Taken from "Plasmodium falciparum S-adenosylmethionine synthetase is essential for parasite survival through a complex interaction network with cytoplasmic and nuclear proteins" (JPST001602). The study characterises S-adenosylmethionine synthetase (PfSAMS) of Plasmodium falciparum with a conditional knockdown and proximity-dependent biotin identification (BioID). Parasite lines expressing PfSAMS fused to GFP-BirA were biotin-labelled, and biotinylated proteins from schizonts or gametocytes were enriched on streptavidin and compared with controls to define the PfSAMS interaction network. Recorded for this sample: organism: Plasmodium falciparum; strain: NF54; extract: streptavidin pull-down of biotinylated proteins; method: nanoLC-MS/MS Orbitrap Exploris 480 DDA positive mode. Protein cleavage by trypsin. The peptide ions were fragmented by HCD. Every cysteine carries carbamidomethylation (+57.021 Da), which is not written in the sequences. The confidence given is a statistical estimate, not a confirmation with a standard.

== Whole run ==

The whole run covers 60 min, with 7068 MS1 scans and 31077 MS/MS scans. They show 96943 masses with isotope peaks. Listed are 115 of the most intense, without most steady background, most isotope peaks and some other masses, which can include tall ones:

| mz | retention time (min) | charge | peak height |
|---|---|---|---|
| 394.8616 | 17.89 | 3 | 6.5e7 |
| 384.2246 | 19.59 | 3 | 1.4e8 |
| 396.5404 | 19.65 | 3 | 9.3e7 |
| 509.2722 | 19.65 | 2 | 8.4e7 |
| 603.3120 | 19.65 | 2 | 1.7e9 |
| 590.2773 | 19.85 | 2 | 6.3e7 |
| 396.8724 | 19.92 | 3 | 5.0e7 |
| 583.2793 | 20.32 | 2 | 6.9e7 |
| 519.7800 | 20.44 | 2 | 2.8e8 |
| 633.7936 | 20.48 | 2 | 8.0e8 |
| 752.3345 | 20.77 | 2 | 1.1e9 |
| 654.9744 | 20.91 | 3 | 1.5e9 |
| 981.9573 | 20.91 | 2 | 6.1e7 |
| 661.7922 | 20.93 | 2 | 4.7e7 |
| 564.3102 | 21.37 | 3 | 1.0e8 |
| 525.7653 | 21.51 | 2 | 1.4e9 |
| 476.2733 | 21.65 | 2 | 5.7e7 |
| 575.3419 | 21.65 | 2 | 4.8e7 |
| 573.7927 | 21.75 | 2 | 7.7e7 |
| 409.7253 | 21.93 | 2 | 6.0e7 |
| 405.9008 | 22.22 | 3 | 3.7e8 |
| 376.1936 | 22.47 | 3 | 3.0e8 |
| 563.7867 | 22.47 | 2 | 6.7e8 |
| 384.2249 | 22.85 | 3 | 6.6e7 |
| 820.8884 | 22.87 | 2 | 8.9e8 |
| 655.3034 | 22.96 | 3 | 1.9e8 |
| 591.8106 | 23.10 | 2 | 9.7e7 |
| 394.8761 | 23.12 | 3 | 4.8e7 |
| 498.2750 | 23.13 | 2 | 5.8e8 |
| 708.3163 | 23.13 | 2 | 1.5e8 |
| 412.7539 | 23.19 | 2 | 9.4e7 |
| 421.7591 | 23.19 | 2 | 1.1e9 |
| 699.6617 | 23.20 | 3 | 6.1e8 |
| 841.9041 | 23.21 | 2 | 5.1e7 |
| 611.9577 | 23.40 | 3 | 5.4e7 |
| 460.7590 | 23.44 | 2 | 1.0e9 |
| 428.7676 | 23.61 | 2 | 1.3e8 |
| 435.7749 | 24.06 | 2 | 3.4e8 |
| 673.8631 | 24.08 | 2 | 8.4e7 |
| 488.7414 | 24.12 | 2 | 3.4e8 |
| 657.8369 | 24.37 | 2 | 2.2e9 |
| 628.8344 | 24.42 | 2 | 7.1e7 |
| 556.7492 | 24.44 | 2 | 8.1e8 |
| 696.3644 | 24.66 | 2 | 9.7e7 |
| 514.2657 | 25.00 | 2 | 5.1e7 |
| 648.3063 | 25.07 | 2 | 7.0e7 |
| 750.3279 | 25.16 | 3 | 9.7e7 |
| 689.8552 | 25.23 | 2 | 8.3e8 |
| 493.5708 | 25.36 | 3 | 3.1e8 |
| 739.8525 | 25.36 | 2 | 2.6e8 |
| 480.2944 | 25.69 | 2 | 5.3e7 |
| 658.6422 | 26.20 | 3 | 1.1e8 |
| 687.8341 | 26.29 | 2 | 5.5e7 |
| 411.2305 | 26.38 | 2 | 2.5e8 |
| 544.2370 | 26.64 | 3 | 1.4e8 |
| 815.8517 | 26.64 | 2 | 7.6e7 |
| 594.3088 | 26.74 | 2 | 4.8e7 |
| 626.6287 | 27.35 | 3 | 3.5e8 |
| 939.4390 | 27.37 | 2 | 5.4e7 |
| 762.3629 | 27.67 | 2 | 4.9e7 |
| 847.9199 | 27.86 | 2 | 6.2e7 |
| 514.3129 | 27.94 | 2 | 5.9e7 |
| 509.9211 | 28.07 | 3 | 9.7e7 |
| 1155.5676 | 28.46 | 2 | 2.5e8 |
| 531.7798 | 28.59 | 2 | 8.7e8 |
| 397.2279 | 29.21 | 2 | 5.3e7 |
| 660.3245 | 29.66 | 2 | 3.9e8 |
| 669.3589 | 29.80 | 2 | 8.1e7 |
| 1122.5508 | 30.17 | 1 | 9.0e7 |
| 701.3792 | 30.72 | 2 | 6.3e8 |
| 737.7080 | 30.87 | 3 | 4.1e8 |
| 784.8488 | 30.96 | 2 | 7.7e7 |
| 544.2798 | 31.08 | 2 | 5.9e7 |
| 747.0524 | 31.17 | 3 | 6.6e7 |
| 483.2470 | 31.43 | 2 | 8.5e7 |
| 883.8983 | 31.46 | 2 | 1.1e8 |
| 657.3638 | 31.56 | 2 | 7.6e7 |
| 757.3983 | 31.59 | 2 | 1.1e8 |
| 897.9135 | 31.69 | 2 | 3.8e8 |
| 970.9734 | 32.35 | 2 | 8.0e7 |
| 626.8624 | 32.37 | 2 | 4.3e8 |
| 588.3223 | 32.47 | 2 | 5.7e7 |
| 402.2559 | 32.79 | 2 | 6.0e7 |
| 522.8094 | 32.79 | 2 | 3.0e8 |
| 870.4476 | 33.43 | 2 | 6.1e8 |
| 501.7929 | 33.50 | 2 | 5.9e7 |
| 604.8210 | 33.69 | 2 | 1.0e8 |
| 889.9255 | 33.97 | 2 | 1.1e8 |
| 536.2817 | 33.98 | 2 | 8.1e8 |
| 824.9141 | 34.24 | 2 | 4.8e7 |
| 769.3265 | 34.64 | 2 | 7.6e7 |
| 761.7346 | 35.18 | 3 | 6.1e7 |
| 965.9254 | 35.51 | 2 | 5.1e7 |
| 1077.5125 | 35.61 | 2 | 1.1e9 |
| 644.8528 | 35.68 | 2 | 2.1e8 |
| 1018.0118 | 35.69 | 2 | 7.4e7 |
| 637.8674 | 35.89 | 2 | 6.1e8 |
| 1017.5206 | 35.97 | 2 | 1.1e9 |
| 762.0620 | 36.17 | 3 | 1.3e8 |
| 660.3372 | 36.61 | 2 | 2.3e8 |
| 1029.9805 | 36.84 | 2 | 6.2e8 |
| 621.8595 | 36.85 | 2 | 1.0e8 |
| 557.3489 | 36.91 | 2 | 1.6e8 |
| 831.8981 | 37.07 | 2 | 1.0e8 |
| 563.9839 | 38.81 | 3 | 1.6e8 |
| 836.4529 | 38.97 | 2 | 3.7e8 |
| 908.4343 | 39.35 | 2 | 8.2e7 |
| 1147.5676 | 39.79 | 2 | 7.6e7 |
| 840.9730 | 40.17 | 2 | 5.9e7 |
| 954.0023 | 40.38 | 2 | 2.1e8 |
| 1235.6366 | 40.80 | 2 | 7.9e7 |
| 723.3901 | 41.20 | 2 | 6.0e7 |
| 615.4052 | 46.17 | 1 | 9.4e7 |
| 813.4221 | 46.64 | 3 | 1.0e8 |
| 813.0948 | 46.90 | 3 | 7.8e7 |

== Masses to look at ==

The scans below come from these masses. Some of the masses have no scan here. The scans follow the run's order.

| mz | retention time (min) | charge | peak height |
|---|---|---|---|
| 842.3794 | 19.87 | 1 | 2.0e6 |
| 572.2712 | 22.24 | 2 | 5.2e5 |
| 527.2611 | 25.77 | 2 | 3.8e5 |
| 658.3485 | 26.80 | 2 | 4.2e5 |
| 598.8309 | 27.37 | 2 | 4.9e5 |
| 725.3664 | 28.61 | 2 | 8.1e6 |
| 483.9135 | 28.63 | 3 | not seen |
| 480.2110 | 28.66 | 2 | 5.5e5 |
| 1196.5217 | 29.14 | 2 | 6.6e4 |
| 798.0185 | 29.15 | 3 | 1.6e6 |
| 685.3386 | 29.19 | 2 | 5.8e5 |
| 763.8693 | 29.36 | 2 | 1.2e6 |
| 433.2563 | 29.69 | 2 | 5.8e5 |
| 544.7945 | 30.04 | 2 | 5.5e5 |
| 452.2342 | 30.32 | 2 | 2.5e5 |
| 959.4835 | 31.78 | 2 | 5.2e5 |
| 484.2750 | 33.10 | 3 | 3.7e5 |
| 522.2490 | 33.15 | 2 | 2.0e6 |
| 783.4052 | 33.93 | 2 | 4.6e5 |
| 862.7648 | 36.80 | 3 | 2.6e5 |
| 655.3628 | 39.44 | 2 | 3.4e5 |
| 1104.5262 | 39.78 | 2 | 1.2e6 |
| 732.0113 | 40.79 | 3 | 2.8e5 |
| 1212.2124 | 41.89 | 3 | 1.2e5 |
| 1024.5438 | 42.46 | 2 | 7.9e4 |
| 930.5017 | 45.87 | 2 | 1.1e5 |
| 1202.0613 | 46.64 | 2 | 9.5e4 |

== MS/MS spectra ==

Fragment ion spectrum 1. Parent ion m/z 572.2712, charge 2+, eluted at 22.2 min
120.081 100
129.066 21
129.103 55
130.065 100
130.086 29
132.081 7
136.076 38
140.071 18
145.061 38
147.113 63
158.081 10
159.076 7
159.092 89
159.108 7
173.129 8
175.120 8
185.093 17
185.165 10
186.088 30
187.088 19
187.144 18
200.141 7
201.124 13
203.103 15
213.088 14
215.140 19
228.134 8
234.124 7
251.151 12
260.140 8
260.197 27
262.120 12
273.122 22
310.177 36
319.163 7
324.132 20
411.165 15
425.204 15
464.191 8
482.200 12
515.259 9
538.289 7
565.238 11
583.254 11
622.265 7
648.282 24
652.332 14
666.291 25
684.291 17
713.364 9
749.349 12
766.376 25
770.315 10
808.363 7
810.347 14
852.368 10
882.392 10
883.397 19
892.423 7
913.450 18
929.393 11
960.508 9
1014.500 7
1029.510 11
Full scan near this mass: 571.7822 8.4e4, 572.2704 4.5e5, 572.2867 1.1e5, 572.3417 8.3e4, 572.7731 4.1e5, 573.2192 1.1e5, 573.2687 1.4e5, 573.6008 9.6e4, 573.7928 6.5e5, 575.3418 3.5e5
Candidate sequences:
- ETFNNLDYK (high)
Fragment assignments:
120.081 100 imm(F)
129.066 21 none
129.103 55 y1-H2O
130.065 100 none
130.086 29 y1-NH3
132.081 7 none
136.076 38 imm(Y)
140.071 18 none
145.061 38 none
147.113 63 y1
158.081 10 none
159.076 7 none
159.092 89 none
159.108 7 none
173.129 8 none
175.120 8 none
185.093 17 none
185.165 10 none
186.088 30 none
187.088 19 none
187.144 18 none
200.141 7 none
201.124 13 none
203.103 15 a2
213.088 14 b2-H2O
215.140 19 none
228.134 8 none
234.124 7 none
251.151 12 none
260.140 8 none
260.197 27 none
262.120 12 none
273.122 22 none
310.177 36 y2
319.163 7 none
324.132 20 none
411.165 15 none
425.204 15 y3
464.191 8 none
482.200 12 none
515.259 9 none
538.289 7 y4
565.238 11 none
583.254 11 none
622.265 7 none
648.282 24 none
652.332 14 y5
666.291 25 none
684.291 17 none
713.364 9 none
749.349 12 y6-NH3
766.376 25 y6
770.315 10 none
808.363 7 none
810.347 14 none
852.368 10 none
882.392 10 none
883.397 19 none
892.423 7 none
913.450 18 y7
929.393 11 none
960.508 9 none
1014.500 7 y8
1029.510 11 none

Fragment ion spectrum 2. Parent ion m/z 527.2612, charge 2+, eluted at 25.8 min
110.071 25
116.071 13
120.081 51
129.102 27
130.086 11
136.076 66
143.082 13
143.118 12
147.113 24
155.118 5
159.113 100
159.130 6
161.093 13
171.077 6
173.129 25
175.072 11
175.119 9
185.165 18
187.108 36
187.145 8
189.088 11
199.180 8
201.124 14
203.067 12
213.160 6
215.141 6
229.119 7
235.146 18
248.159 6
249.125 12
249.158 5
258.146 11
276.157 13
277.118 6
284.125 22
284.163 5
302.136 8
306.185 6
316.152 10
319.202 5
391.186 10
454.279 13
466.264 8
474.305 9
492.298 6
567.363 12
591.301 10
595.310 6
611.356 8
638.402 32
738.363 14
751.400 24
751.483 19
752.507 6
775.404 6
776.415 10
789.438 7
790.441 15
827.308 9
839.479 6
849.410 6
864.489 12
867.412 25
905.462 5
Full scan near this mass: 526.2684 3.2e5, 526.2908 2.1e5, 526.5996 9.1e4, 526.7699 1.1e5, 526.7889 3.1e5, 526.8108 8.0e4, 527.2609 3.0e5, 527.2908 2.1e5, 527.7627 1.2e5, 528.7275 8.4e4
Candidate sequences:
- SVEFSLDEK (high)
Fragment assignments:
110.071 25 none
116.071 13 none
120.081 51 imm(F)
129.102 27 y1-H2O
130.086 11 y1-NH3
136.076 66 none
143.082 13 none
143.118 12 none
147.113 24 y1
155.118 5 none
159.113 100 a2
159.130 6 none
161.093 13 none
171.077 6 none
173.129 25 none
175.072 11 none
175.119 9 none
185.165 18 none
187.108 36 b2
187.145 8 none
189.088 11 none
199.180 8 none
201.124 14 none
203.067 12 none
213.160 6 none
215.141 6 none
229.119 7 none
235.146 18 none
248.159 6 none
249.125 12 none
249.158 5 none
258.146 11 y2-H2O
276.157 13 y2
277.118 6 none
284.125 22 none
284.163 5 none
302.136 8 none
306.185 6 none
316.152 10 b3
319.202 5 none
391.186 10 y3
454.279 13 none
466.264 8 none
474.305 9 none
492.298 6 none
567.363 12 none
591.301 10 y5
595.310 6 none
611.356 8 none
638.402 32 none
738.363 14 y6
751.400 24 none
751.483 19 none
752.507 6 none
775.404 6 none
776.415 10 none
789.438 7 none
790.441 15 none
827.308 9 none
839.479 6 none
849.410 6 y7-H2O
864.489 12 none
867.412 25 y7
905.462 5 none

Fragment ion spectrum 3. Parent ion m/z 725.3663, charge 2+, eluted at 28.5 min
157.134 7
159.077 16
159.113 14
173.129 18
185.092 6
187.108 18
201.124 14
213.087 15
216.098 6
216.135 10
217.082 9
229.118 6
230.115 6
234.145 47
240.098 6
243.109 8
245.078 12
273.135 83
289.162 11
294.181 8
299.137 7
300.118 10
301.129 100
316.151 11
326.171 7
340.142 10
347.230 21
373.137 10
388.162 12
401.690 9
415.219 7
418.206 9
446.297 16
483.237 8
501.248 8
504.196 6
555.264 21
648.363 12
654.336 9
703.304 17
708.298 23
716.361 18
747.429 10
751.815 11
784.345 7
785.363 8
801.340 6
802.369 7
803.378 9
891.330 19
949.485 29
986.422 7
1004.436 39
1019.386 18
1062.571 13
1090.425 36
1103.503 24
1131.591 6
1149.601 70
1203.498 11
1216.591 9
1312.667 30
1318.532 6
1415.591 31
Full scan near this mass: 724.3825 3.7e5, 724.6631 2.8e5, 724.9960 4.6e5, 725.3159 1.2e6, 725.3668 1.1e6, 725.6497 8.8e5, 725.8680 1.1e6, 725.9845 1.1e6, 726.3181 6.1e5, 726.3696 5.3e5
Candidate sequences:
- HYSISDVSDVLSK (high)
Fragment assignments:
157.134 7 none
159.077 16 none
159.113 14 int(VS-CO)
173.129 18 int(SI-CO)
185.092 6 none
187.108 18 int(VS)
201.124 14 int(SI)
213.087 15 none
216.098 6 none
216.135 10 y2-H2O
217.082 9 none
229.118 6 none
230.115 6 none
234.145 47 y2
240.098 6 none
243.109 8 none
245.078 12 none
273.135 83 a2
289.162 11 none
294.181 8 none
299.137 7 none
300.118 10 none
301.129 100 b2
316.151 11 int(ISD)
326.171 7 none
340.142 10 none
347.230 21 y3
373.137 10 none
388.162 12 b3
401.690 9 b7(2+)
415.219 7 int(ISDV)
418.206 9 none
446.297 16 y4
483.237 8 b4-H2O
501.248 8 b4
504.196 6 none
555.264 21 none
648.363 12 y6
654.336 9 none
703.304 17 b6
708.298 23 none
716.361 18 precursor-H2O(2+)
747.429 10 y7
751.815 11 none
784.345 7 none
785.363 8 none
801.340 6 none
802.369 7 b7
803.378 9 none
891.330 19 none
949.485 29 y9
986.422 7 b9-H2O
1004.436 39 b9
1019.386 18 none
1062.571 13 y10
1090.425 36 none
1103.503 24 b10
1131.591 6 y11-H2O
1149.601 70 y11
1203.498 11 none
1216.591 9 b11
1312.667 30 y12
1318.532 6 none
1415.591 31 none

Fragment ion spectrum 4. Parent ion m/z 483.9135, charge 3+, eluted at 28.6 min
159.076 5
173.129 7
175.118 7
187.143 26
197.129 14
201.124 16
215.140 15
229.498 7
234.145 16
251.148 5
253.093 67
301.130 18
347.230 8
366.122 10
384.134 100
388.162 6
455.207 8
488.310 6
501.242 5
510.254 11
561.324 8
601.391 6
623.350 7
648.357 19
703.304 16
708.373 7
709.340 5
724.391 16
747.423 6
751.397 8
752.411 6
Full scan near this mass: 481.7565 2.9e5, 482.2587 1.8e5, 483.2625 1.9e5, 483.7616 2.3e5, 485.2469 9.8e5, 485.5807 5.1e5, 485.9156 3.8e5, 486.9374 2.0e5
Same neutral mass as scan 3, at another charge and at about the same time. The peaks in common include that scan's b2, b3, b4, b6, y2, y3, y6 and y7.
Candidate sequences:
- HYSISDVSDVLSK (high)
Fragment assignments:
159.076 5 none
173.129 7 none
175.118 7 none
187.143 26 none
197.129 14 none
201.124 16 none
215.140 15 y4-NH3(2+)
229.498 7 none
234.145 16 y2
251.148 5 none
253.093 67 none
301.130 18 b2
347.230 8 y3
366.122 10 none
384.134 100 none
388.162 6 b3
455.207 8 none
488.310 6 none
501.242 5 b4
510.254 11 none
561.324 8 y5
601.391 6 none
623.350 7 none
648.357 19 y6
703.304 16 b6
708.373 7 none
709.340 5 none
724.391 16 none
747.423 6 y7
751.397 8 none
752.411 6 none

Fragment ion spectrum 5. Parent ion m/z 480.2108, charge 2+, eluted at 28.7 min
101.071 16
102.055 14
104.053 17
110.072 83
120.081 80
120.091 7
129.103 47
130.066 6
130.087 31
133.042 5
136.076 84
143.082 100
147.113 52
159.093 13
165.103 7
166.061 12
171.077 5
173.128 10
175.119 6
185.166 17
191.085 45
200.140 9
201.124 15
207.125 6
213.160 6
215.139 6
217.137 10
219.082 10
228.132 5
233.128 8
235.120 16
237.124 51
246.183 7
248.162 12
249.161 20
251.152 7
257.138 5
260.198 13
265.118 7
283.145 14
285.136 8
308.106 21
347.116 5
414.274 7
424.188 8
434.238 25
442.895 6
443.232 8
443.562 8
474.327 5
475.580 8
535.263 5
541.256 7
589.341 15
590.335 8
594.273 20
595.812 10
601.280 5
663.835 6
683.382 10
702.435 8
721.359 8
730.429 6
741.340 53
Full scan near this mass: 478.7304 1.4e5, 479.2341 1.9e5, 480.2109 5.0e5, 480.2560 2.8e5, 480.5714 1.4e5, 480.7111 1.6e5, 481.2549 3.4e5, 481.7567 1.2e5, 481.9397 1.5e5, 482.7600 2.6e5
Candidate sequences:
- SMFCWTK (high)
Fragment assignments:
101.071 16 none
102.055 14 none
104.053 17 imm(M)
110.072 83 none
120.081 80 imm(F)
120.091 7 none
129.103 47 y1-H2O
130.066 6 none
130.087 31 y1-NH3
133.042 5 imm(C(cam))
136.076 84 none
143.082 100 none
147.113 52 y1
159.093 13 imm(W)
165.103 7 none
166.061 12 none
171.077 5 none
173.128 10 none
175.119 6 none
185.166 17 none
191.085 45 a2
200.140 9 none
201.124 15 none
207.125 6 none
213.160 6 none
215.139 6 none
217.137 10 none
219.082 10 b2
228.132 5 none
233.128 8 none
235.120 16 none
237.124 51 none
246.183 7 none
248.162 12 y2
249.161 20 none
251.152 7 none
257.138 5 none
260.198 13 none
265.118 7 none
283.145 14 none
285.136 8 none
308.106 21 none
347.116 5 none
414.274 7 none
424.188 8 none
434.238 25 y3
442.895 6 none
443.232 8 none
443.562 8 none
474.327 5 none
475.580 8 none
535.263 5 none
541.256 7 none
589.341 15 none
590.335 8 none
594.273 20 y4
595.812 10 none
601.280 5 none
663.835 6 none
683.382 10 none
702.435 8 none
721.359 8 none
730.429 6 none
741.340 53 y5

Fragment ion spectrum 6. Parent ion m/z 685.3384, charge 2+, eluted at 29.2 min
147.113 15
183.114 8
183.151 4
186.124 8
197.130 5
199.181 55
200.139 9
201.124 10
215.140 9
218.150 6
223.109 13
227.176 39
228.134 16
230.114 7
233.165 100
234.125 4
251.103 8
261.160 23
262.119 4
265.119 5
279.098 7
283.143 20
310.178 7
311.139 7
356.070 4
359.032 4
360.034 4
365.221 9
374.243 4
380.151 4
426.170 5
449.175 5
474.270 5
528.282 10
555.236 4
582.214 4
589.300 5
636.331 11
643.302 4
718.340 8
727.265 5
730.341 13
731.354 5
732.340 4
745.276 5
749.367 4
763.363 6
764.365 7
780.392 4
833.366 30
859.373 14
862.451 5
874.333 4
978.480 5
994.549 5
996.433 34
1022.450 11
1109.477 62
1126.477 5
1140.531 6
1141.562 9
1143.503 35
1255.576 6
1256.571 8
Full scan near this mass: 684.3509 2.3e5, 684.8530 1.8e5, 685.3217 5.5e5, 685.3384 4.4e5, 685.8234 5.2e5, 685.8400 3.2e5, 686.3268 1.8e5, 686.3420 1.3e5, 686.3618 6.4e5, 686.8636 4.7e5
Candidate sequences:
- LLFYDEDNNVK (high)
Fragment assignments:
147.113 15 y1
183.114 8 none
183.151 4 none
186.124 8 none
197.130 5 none
199.181 55 a2
200.139 9 none
201.124 10 none
215.140 9 none
218.150 6 none
223.109 13 none
227.176 39 b2
228.134 16 none
230.114 7 none
233.165 100 none
234.125 4 none
251.103 8 none
261.160 23 none
262.119 4 none
265.119 5 none
279.098 7 none
283.143 20 none
310.178 7 none
311.139 7 none
356.070 4 none
359.032 4 none
360.034 4 none
365.221 9 none
374.243 4 b3
380.151 4 none
426.170 5 int(FYD)
449.175 5 none
474.270 5 y4
528.282 10 none
555.236 4 none
582.214 4 none
589.300 5 y5
636.331 11 none
643.302 4 none
718.340 8 y6
727.265 5 none
730.341 13 none
731.354 5 none
732.340 4 none
745.276 5 none
749.367 4 none
763.363 6 b6-H2O
764.365 7 none
780.392 4 none
833.366 30 y7
859.373 14 none
862.451 5 none
874.333 4 none
978.480 5 none
994.549 5 none
996.433 34 y8
1022.450 11 none
1109.477 62 none
1126.477 5 y9-NH3
1140.531 6 none
1141.562 9 none
1143.503 35 y9
1255.576 6 none
1256.571 8 y10
Probably mixed in: FISYESDYFAK, 2+, precursor 685.32. Ions: y2 = 218.150, b2 = 261.160, y3 = 365.221, y4 = 528.282, y6 = 730.341, y8 = 1022.450, y9 = 1109.477

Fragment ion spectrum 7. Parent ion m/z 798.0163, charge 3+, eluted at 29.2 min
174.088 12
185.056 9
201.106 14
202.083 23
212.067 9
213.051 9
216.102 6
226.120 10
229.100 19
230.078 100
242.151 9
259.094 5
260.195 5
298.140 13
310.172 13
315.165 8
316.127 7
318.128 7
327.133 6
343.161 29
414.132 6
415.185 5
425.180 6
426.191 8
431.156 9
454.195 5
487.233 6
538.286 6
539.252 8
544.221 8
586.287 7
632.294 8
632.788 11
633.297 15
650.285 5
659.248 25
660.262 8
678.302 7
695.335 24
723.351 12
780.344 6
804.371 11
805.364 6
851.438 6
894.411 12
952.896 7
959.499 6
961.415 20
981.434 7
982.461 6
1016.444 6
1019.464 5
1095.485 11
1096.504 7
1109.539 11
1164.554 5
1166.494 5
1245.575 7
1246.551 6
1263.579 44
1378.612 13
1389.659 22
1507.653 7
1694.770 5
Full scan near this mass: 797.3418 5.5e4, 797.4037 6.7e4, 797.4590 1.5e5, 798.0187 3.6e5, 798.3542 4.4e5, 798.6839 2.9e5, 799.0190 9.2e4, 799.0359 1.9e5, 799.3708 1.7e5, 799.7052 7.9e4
Candidate sequences:
- DNIQPMWEDPANSGGGHFEYK (high)
Fragment assignments:
174.088 12 none
185.056 9 none
201.106 14 int(PM-CO)
202.083 23 a2
212.067 9 b2-H2O
213.051 9 b2-NH3
216.102 6 none
226.120 10 int(QP)
229.100 19 int(PM)
230.078 100 b2
242.151 9 int(IQ)
259.094 5 none
260.195 5 none
298.140 13 none
310.172 13 y2
315.165 8 a3
316.127 7 int(WE)
318.128 7 int(MW)
327.133 6 none
343.161 29 b3
414.132 6 none
415.185 5 none
425.180 6 none
426.191 8 none
431.156 9 int(WED)
454.195 5 b4-NH3
487.233 6 none
538.286 6 none
539.252 8 none
544.221 8 int(PMWE)
586.287 7 y4
632.294 8 y12(2+)
632.788 11 none
633.297 15 none
650.285 5 none
659.248 25 int(PMWED)
660.262 8 none
678.302 7 none
695.335 24 none
723.351 12 y5
780.344 6 none
804.371 11 none
805.364 6 none
851.438 6 none
894.411 12 y8
952.896 7 y17-NH3(2+)
959.499 6 none
961.415 20 y17(2+)
981.434 7 y9
982.461 6 none
1016.444 6 y18-H2O(2+)
1019.464 5 none
1095.485 11 y10
1096.504 7 none
1109.539 11 none
1164.554 5 none
1166.494 5 none
1245.575 7 y12-H2O
1246.551 6 y12-NH3
1263.579 44 y12
1378.612 13 y13
1389.659 22 none
1507.653 7 y14
1694.770 5 none

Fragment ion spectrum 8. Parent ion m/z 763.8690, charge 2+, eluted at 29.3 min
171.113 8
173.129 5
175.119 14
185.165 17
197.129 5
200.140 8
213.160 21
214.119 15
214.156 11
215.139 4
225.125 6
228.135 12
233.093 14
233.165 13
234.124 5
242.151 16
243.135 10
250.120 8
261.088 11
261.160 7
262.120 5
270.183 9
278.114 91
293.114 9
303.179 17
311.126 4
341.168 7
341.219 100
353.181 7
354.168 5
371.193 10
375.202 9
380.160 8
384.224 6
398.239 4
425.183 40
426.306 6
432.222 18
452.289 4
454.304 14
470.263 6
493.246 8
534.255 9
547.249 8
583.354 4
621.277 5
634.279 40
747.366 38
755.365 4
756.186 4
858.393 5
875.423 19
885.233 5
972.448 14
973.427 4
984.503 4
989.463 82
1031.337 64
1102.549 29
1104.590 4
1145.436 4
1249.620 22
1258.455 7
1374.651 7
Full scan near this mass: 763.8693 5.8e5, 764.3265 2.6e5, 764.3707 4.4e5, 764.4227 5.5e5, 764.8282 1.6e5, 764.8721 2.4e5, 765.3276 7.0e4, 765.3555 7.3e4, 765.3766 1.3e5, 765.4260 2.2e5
Candidate sequences:
- YNFINQLSDEQR (high)
Fragment assignments:
171.113 8 none
173.129 5 none
175.119 14 y1
185.165 17 none
197.129 5 none
200.140 8 int(IN-CO)
213.160 21 none
214.119 15 none
214.156 11 int(QL-CO)
215.139 4 none
225.125 6 none
228.135 12 int(IN)
233.093 14 none
233.165 13 int(FI-CO)
234.124 5 int(NF-CO)
242.151 16 int(QL)
243.135 10 none
250.120 8 a2
261.088 11 b2-NH3
261.160 7 int(FI)
262.120 5 int(NF)
270.183 9 none
278.114 91 b2
293.114 9 none
303.179 17 y2
311.126 4 none
341.168 7 none
341.219 100 none
353.181 7 none
354.168 5 none
371.193 10 none
375.202 9 int(NFI)
380.160 8 none
384.224 6 none
398.239 4 none
425.183 40 b3
426.306 6 none
432.222 18 y3
452.289 4 none
454.304 14 none
470.263 6 none
493.246 8 none
534.255 9 none
547.249 8 y4
583.354 4 none
621.277 5 none
634.279 40 y5
747.366 38 y6
755.365 4 none
756.186 4 none
858.393 5 y7-NH3
875.423 19 y7
885.233 5 none
972.448 14 y8-NH3
973.427 4 none
984.503 4 none
989.463 82 y8
1031.337 64 none
1102.549 29 y9
1104.590 4 none
1145.436 4 none
1249.620 22 y10
1258.455 7 none
1374.651 7 none

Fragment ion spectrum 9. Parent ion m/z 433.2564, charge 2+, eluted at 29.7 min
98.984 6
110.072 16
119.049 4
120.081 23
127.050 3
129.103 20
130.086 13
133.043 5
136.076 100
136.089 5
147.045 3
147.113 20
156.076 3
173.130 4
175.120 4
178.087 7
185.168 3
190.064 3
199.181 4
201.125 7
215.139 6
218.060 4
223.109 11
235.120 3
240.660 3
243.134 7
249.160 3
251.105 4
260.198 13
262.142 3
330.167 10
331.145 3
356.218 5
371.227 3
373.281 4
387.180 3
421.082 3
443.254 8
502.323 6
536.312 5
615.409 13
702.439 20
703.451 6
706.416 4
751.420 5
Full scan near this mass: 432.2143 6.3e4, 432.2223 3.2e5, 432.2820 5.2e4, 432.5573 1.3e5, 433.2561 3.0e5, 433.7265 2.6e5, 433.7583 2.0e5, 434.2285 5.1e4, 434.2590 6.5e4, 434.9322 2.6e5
Candidate sequences:
- YSLELIK (high)
Fragment assignments:
98.984 6 none
110.072 16 none
119.049 4 none
120.081 23 none
127.050 3 none
129.103 20 y1-H2O
130.086 13 y1-NH3
133.043 5 none
136.076 100 imm(Y)
136.089 5 none
147.045 3 none
147.113 20 y1
156.076 3 none
173.130 4 int(SL-CO)
175.120 4 none
178.087 7 none
185.168 3 none
190.064 3 none
199.181 4 none
201.125 7 int(SL)
215.139 6 int(LE-CO)
218.060 4 none
223.109 11 a2
235.120 3 none
240.660 3 none
243.134 7 int(LE)
249.160 3 none
251.105 4 b2
260.198 13 y2
262.142 3 none
330.167 10 int(SLE)
331.145 3 none
356.218 5 int(LEL)
371.227 3 none
373.281 4 y3
387.180 3 none
421.082 3 none
443.254 8 int(SLEL)
502.323 6 y4
536.312 5 none
615.409 13 y5
702.439 20 y6
703.451 6 none
706.416 4 none
751.420 5 none

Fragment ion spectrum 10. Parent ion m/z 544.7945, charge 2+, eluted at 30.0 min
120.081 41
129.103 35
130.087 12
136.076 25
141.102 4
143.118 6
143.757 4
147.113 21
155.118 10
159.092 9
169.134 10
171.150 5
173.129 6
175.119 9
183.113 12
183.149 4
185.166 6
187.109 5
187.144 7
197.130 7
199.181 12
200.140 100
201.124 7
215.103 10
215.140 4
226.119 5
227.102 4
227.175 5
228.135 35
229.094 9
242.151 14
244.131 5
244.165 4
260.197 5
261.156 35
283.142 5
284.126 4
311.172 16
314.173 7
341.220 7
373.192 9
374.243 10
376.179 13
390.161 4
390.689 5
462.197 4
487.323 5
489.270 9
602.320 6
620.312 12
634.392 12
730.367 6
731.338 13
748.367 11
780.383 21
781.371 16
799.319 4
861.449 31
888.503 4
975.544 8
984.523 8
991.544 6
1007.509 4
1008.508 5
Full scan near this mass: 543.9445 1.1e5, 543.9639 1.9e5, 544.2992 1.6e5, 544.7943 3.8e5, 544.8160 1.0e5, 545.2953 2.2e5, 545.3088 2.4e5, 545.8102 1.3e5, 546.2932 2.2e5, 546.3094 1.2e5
Candidate sequences:
- NIIQMIDNK (high)
Fragment assignments:
120.081 41 none
129.103 35 y1-H2O
130.087 12 y1-NH3
136.076 25 none
141.102 4 none
143.118 6 none
143.757 4 none
147.113 21 y1
155.118 10 none
159.092 9 none
169.134 10 none
171.150 5 none
173.129 6 none
175.119 9 none
183.113 12 none
183.149 4 none
185.166 6 none
187.109 5 none
187.144 7 none
197.130 7 none
199.181 12 int(II-CO)
200.140 100 a2
201.124 7 none
215.103 10 none
215.140 4 none
226.119 5 none
227.102 4 none
227.175 5 int(II)
228.135 35 b2
229.094 9 none
242.151 14 int(IQ)
244.131 5 y2-NH3
244.165 4 none
260.197 5 none
261.156 35 y2
283.142 5 none
284.126 4 none
311.172 16 none
314.173 7 none
341.220 7 b3
373.192 9 int(IQM)
374.243 10 none
376.179 13 y3
390.161 4 none
390.689 5 none
462.197 4 none
487.323 5 none
489.270 9 y4
602.320 6 none
620.312 12 y5
634.392 12 none
730.367 6 none
731.338 13 y6-NH3
748.367 11 y6
780.383 21 none
781.371 16 none
799.319 4 none
861.449 31 y7
888.503 4 none
975.544 8 none
984.523 8 none
991.544 6 none
1007.509 4 none
1008.508 5 none

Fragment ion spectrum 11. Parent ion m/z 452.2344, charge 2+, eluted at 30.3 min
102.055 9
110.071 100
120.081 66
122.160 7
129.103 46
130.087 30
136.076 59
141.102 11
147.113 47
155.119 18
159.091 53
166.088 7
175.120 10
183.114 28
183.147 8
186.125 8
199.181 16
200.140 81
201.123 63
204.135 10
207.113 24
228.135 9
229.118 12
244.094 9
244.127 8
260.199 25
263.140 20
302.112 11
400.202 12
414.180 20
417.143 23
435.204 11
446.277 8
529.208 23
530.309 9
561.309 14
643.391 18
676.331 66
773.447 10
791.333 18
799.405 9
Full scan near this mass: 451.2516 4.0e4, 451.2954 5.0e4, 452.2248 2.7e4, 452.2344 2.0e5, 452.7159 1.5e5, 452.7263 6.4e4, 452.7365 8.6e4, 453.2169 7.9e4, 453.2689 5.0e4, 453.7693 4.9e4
Candidate sequences:
- NIDDWLK (high)
Fragment assignments:
102.055 9 none
110.071 100 none
120.081 66 none
122.160 7 none
129.103 46 y1-H2O
130.087 30 y1-NH3
136.076 59 none
141.102 11 none
147.113 47 y1
155.119 18 none
159.091 53 imm(W)
166.088 7 none
175.120 10 none
183.114 28 none
183.147 8 none
186.125 8 none
199.181 16 none
200.140 81 a2
201.123 63 none
204.135 10 none
207.113 24 none
228.135 9 b2
229.118 12 none
244.094 9 none
244.127 8 none
260.199 25 y2
263.140 20 none
302.112 11 none
400.202 12 none
414.180 20 none
417.143 23 int(DDW)
435.204 11 none
446.277 8 y3
529.208 23 none
530.309 9 none
561.309 14 y4
643.391 18 none
676.331 66 y5
773.447 10 none
791.333 18 none
799.405 9 none

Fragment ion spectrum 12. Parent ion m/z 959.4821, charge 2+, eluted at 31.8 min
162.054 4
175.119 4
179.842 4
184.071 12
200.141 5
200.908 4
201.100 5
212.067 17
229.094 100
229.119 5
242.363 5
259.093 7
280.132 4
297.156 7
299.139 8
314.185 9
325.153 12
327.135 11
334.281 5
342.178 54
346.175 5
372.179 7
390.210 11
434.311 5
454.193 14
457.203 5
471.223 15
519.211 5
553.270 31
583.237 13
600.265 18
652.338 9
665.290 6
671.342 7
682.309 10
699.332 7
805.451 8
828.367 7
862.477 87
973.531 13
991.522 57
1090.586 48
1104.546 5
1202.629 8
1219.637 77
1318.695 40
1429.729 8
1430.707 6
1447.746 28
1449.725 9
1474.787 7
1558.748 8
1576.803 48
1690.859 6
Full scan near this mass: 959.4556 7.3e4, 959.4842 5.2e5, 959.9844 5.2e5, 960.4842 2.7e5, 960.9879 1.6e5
Candidate sequences:
- NNIEEVEVEPLVYNTR (high)
Fragment assignments:
162.054 4 none
175.119 4 y1
179.842 4 none
184.071 12 none
200.141 5 none
200.908 4 none
201.100 5 a2
212.067 17 b2-NH3
229.094 100 b2
229.119 5 int(EV)
242.363 5 none
259.093 7 int(EE)
280.132 4 none
297.156 7 none
299.139 8 none
314.185 9 a3
325.153 12 b3-NH3
327.135 11 none
334.281 5 none
342.178 54 b3
346.175 5 none
372.179 7 int(IEE)
390.210 11 y3
434.311 5 none
454.193 14 b4-NH3
457.203 5 none
471.223 15 b4
519.211 5 none
553.270 31 y4
583.237 13 b5-NH3
600.265 18 b5
652.338 9 y5
665.290 6 none
671.342 7 a6
682.309 10 b6-NH3
699.332 7 b6
805.451 8 none
828.367 7 b7
862.477 87 y7
973.531 13 none
991.522 57 y8
1090.586 48 y9
1104.546 5 none
1202.629 8 none
1219.637 77 y10
1318.695 40 y11
1429.729 8 y12-H2O
1430.707 6 y12-NH3
1447.746 28 y12
1449.725 9 none
1474.787 7 none
1558.748 8 none
1576.803 48 y13
1690.859 6 none

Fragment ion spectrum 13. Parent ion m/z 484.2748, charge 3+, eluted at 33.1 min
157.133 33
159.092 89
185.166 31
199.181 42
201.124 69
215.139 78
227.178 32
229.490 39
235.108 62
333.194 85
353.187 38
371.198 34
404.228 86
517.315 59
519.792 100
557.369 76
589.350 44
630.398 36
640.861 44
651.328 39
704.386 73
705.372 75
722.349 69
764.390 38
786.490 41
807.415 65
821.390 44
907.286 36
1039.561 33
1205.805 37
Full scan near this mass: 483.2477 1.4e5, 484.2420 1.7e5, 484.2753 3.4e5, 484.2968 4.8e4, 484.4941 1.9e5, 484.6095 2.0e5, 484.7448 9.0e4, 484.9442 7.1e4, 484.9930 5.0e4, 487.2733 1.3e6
Candidate sequences:
- GIIEHDGVLLAWK (high)
Fragment assignments:
157.133 33 none
159.092 89 imm(W)
185.166 31 none
199.181 42 none
201.124 69 none
215.139 78 none
227.178 32 none
229.490 39 none
235.108 62 none
333.194 85 y2
353.187 38 none
371.198 34 none
404.228 86 y3
517.315 59 y4
519.792 100 y9(2+)
557.369 76 none
589.350 44 none
630.398 36 y5
640.861 44 y11(2+)
651.328 39 none
704.386 73 none
705.372 75 none
722.349 69 b7
764.390 38 none
786.490 41 y7
807.415 65 none
821.390 44 none
907.286 36 none
1039.561 33 none
1205.805 37 none

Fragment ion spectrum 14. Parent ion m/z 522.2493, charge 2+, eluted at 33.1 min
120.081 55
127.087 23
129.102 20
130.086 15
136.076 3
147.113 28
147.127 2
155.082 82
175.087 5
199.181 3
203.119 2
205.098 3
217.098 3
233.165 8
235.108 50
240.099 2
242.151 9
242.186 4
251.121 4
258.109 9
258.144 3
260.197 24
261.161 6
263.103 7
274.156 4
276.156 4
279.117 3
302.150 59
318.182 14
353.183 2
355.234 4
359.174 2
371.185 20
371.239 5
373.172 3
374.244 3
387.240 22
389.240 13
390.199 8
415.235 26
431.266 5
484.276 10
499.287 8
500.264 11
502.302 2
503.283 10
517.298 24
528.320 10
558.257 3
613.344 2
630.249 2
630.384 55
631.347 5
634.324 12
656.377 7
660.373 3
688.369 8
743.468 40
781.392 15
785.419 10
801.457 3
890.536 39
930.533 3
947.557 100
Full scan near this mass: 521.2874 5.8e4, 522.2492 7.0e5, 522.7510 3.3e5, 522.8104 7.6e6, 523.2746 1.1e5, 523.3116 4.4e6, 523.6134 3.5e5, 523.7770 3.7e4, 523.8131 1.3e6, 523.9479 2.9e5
Candidate sequences:
- DFFMLNEK (high)
Fragment assignments:
120.081 55 imm(F)
127.087 23 none
129.102 20 y1-H2O
130.086 15 y1-NH3
136.076 3 none
147.113 28 y1
147.127 2 none
155.082 82 none
175.087 5 none
199.181 3 none
203.119 2 none
205.098 3 none
217.098 3 none
233.165 8 none
235.108 50 a2
240.099 2 none
242.151 9 none
242.186 4 none
251.121 4 none
258.109 9 none
258.144 3 y2-H2O
260.197 24 none
261.161 6 none
263.103 7 b2
274.156 4 none
276.156 4 y2
279.117 3 none
302.150 59 none
318.182 14 none
353.183 2 none
355.234 4 none
359.174 2 int(MLN)
371.185 20 none
371.239 5 none
373.172 3 y3-NH3
374.244 3 none
387.240 22 none
389.240 13 none
390.199 8 y3
415.235 26 none
431.266 5 none
484.276 10 none
499.287 8 none
500.264 11 none
502.302 2 none
503.283 10 y4
517.298 24 none
528.320 10 none
558.257 3 none
613.344 2 none
630.249 2 none
630.384 55 none
631.347 5 none
634.324 12 y5
656.377 7 none
660.373 3 none
688.369 8 none
743.468 40 none
781.392 15 y6
785.419 10 none
801.457 3 none
890.536 39 none
930.533 3 none
947.557 100 none

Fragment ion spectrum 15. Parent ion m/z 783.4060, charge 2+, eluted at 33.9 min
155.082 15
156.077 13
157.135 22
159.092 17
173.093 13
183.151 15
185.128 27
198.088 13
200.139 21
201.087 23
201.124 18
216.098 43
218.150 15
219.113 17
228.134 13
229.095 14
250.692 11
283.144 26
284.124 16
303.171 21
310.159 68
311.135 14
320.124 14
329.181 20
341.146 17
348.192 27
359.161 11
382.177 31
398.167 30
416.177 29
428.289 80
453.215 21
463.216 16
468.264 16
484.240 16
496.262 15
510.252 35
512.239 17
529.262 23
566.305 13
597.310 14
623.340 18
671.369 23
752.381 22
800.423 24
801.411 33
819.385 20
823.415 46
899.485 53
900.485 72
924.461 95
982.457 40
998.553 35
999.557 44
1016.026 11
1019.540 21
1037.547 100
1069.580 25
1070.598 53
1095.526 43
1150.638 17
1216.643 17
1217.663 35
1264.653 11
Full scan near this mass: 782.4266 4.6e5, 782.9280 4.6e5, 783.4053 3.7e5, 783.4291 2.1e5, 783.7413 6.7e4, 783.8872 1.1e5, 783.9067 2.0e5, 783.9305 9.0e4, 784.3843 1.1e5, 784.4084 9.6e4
Candidate sequences:
- EATNILTAELK(+226.08)H (fairly high)
Fragment assignments:
155.082 15 none
156.077 13 y1
157.135 22 none
159.092 17 none
173.093 13 a2
183.151 15 none
185.128 27 none
198.088 13 none
200.139 21 none
201.087 23 b2
201.124 18 none
216.098 43 none
218.150 15 none
219.113 17 none
228.134 13 none
229.095 14 none
250.692 11 none
283.144 26 none
284.124 16 b3-H2O
303.171 21 none
310.159 68 none
311.135 14 none
320.124 14 none
329.181 20 int(TNI)
341.146 17 none
348.192 27 none
359.161 11 none
382.177 31 none
398.167 30 b4-H2O
416.177 29 b4
428.289 80 none
453.215 21 none
463.216 16 none
468.264 16 none
484.240 16 none
496.262 15 none
510.252 35 y2
512.239 17 b5-NH3
529.262 23 b5
566.305 13 none
597.310 14 int(ELK(+226.08))
623.340 18 y3
671.369 23 none
752.381 22 y4
800.423 24 none
801.411 33 none
819.385 20 none
823.415 46 y5
899.485 53 none
900.485 72 none
924.461 95 y6
982.457 40 none
998.553 35 none
999.557 44 none
1016.026 11 none
1019.540 21 y7-H2O
1037.547 100 y7
1069.580 25 none
1070.598 53 none
1095.526 43 none
1150.638 17 y8
1216.643 17 none
1217.663 35 none
1264.653 11 none

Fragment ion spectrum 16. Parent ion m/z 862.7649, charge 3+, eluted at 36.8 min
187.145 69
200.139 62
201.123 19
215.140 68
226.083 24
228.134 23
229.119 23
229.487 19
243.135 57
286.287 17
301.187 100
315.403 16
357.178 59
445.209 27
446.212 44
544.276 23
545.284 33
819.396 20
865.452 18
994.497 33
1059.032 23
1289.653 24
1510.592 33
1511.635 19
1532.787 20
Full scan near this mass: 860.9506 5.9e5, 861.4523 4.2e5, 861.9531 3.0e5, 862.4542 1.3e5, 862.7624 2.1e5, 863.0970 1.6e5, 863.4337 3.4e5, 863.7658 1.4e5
Candidate sequences: no peptide assigned

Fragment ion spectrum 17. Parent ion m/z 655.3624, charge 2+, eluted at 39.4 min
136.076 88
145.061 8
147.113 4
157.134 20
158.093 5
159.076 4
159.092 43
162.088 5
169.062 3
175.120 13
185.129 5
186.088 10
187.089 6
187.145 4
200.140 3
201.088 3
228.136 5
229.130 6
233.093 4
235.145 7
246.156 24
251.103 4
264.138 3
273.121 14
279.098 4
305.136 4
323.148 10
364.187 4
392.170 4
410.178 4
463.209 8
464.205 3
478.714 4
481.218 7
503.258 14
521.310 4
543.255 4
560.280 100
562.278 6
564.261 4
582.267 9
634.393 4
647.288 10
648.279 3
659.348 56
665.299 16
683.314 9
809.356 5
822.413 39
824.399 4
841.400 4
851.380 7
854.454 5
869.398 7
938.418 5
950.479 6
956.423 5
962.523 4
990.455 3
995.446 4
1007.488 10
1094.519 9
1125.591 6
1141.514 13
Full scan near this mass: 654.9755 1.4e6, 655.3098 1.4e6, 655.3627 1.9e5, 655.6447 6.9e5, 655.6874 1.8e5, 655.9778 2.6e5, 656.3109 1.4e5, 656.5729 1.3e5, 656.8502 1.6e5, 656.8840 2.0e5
Candidate sequences:
- AIYDNVINIFK (fairly high)
Fragment assignments:
136.076 88 imm(Y)
145.061 8 none
147.113 4 y1
157.134 20 a2
158.093 5 none
159.076 4 none
159.092 43 none
162.088 5 none
169.062 3 none
175.120 13 none
185.129 5 b2
186.088 10 none
187.089 6 none
187.145 4 none
200.140 3 none
201.088 3 none
228.136 5 none
229.130 6 none
233.093 4 none
235.145 7 none
246.156 24 none
251.103 4 none
264.138 3 none
273.121 14 none
279.098 4 none
305.136 4 none
323.148 10 none
364.187 4 none
392.170 4 none
410.178 4 none
463.209 8 none
464.205 3 none
478.714 4 none
481.218 7 none
503.258 14 none
521.310 4 y4
543.255 4 none
560.280 100 none
562.278 6 none
564.261 4 none
582.267 9 none
634.393 4 y5
647.288 10 none
648.279 3 none
659.348 56 none
665.299 16 none
683.314 9 none
809.356 5 none
822.413 39 none
824.399 4 none
841.400 4 none
851.380 7 none
854.454 5 none
869.398 7 none
938.418 5 none
950.479 6 none
956.423 5 none
962.523 4 y8
990.455 3 none
995.446 4 none
1007.488 10 none
1094.519 9 none
1125.591 6 y9
1141.514 13 none
Probably mixed in: NAHSATTWSGQYVGGAEAR, 3+, precursor 654.98. Ions: y1 = 175.120, b2 = 186.088, y2 = 246.156, b3 = 323.148, b4 = 410.178, b5 = 481.218, y5 = 503.258, y6 = 560.280, b6 = 582.267, y7 = 659.348, b7 = 683.314, y8 = 822.413, b8 = 869.398, b9 = 956.423, y10 = 1007.488, y11 = 1094.519

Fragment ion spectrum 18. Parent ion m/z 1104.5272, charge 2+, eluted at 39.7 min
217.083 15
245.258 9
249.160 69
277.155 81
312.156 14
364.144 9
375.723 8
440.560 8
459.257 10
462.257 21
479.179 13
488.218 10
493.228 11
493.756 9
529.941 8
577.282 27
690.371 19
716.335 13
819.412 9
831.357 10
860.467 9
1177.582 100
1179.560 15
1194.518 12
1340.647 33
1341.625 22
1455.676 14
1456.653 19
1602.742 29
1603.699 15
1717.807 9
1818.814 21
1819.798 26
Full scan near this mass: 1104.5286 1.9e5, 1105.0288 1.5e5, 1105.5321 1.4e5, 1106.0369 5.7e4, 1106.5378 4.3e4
Candidate sequences:
- YLISEFDYPNFEIDDTVK (high)
Fragment assignments:
217.083 15 int(SE)
245.258 9 none
249.160 69 a2
277.155 81 b2
312.156 14 none
364.144 9 none
375.723 8 none
440.560 8 none
459.257 10 b4-H2O
462.257 21 y4
479.179 13 int(SEFD)
488.218 10 int(PNFE)
493.228 11 none
493.756 9 none
529.941 8 none
577.282 27 y5
690.371 19 y6
716.335 13 none
819.412 9 y7
831.357 10 none
860.467 9 none
1177.582 100 y10
1179.560 15 none
1194.518 12 none
1340.647 33 y11
1341.625 22 none
1455.676 14 y12
1456.653 19 none
1602.742 29 y13
1603.699 15 none
1717.807 9 none
1818.814 21 y15
1819.798 26 none

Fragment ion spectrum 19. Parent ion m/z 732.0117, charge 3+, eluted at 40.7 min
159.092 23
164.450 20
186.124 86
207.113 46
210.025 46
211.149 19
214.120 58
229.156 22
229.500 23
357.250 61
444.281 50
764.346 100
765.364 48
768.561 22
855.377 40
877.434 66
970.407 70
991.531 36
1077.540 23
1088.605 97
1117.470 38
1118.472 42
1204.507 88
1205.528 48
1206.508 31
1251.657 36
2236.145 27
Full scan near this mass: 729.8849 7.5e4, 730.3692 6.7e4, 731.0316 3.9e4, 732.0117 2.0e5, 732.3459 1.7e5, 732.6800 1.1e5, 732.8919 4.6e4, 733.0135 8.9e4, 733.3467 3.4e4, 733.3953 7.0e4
Candidate sequences: not identified

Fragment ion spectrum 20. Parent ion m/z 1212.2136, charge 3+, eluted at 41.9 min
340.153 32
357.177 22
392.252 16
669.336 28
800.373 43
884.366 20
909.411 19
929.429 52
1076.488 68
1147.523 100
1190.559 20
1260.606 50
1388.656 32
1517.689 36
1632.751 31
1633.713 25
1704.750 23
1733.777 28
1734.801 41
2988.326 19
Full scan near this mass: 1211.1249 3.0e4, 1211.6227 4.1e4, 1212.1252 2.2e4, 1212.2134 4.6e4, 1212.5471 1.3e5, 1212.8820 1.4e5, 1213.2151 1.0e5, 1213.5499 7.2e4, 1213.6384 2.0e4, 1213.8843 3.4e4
Candidate sequences:
- QVEVSDNEEAADKEEEVTDEQLAFEMFEFAR (fairly high)
Fragment assignments:
340.153 32 b3-NH3
357.177 22 b3
392.252 16 none
669.336 28 y5
800.373 43 y6
884.366 20 b8-NH3
909.411 19 none
929.429 52 y7
1076.488 68 y8
1147.523 100 y9
1190.559 20 none
1260.606 50 y10
1388.656 32 y11
1517.689 36 y12
1632.751 31 y13
1633.713 25 none
1704.750 23 none
1733.777 28 y14
1734.801 41 none
2988.326 19 none

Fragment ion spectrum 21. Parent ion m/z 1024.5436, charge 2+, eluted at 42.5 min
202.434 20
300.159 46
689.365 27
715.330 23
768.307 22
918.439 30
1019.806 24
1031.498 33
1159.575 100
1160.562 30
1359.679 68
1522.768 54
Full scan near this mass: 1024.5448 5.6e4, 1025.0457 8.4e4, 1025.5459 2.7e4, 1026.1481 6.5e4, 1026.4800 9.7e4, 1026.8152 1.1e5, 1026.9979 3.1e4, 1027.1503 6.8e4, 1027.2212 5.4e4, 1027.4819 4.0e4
Candidate sequences:
- GLELLYSLGALNDEGNLTR (fairly high)
Fragment assignments:
202.434 20 none
300.159 46 b3
689.365 27 y6
715.330 23 none
768.307 22 none
918.439 30 y8
1019.806 24 none
1031.498 33 none
1159.575 100 y11
1160.562 30 none
1359.679 68 y13
1522.768 54 y14

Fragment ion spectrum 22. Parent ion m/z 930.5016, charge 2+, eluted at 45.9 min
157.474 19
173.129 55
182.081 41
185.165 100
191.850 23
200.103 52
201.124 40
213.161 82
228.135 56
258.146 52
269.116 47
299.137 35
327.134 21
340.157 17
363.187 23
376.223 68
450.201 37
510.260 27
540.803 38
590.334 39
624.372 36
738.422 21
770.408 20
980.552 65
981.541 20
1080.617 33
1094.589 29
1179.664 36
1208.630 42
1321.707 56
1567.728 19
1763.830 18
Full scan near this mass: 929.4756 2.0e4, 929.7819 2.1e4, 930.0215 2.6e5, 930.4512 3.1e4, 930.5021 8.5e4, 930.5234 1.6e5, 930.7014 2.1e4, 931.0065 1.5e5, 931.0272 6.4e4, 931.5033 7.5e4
Candidate sequences:
- VIYYLNNPLFIFSEK (high)
Fragment assignments:
157.474 19 none
173.129 55 none
182.081 41 none
185.165 100 a2
191.850 23 none
200.103 52 none
201.124 40 none
213.161 82 b2
228.135 56 int(LN)
258.146 52 y2-H2O
269.116 47 none
299.137 35 int(YY-CO)
327.134 21 int(YY)
340.157 17 none
363.187 23 y3
376.223 68 b3
450.201 37 none
510.260 27 y4
540.803 38 none
590.334 39 none
624.372 36 none
738.422 21 none
770.408 20 y6
980.552 65 y8
981.541 20 none
1080.617 33 none
1094.589 29 y9
1179.664 36 none
1208.630 42 y10
1321.707 56 y11
1567.728 19 none
1763.830 18 none

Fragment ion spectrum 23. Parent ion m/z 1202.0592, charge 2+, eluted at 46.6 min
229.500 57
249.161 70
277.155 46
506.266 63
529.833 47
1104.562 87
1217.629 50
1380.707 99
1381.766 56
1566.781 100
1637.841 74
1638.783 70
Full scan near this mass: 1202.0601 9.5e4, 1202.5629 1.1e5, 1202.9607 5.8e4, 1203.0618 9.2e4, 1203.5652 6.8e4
Candidate sequences:
- LYGEDGMAGEYIEDQIIDLMK (fairly high)
Fragment assignments:
229.500 57 none
249.161 70 a2
277.155 46 b2
506.266 63 y4
529.833 47 none
1104.562 87 y9
1217.629 50 y10
1380.707 99 y11
1381.766 56 none
1566.781 100 y13
1637.841 74 none
1638.783 70 none

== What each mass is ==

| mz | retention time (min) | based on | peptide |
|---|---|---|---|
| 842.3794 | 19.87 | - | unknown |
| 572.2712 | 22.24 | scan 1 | ETFNNLDYK |
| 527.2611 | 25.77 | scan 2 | SVEFSLDEK |
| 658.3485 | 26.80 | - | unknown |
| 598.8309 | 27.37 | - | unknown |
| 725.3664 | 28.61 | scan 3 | HYSISDVSDVLSK |
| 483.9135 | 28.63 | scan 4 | HYSISDVSDVLSK |
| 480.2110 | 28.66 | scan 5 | SMFCWTK |
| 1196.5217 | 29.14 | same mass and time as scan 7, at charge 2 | DNIQPMWEDPANSGGGHFEYK |
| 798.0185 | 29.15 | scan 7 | DNIQPMWEDPANSGGGHFEYK |
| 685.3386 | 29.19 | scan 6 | LLFYDEDNNVK |
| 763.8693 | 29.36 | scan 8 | YNFINQLSDEQR |
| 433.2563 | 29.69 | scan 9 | YSLELIK |
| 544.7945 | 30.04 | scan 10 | NIIQMIDNK |
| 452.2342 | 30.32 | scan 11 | NIDDWLK |
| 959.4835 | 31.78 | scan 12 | NNIEEVEVEPLVYNTR |
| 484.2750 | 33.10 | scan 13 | GIIEHDGVLLAWK |
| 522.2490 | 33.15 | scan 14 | DFFMLNEK |
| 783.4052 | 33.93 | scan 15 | EATNILTAELK(+226.08)H |
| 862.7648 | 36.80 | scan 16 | unknown |
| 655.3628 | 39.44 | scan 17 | AIYDNVINIFK |
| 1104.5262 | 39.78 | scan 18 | YLISEFDYPNFEIDDTVK |
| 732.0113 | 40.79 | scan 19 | unknown |
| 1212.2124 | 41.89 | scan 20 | QVEVSDNEEAADKEEEVTDEQLAFEMFEFAR |
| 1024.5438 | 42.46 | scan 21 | GLELLYSLGALNDEGNLTR |
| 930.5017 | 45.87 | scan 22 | VIYYLNNPLFIFSEK |
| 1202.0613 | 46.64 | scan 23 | LYGEDGMAGEYIEDQIIDLMK |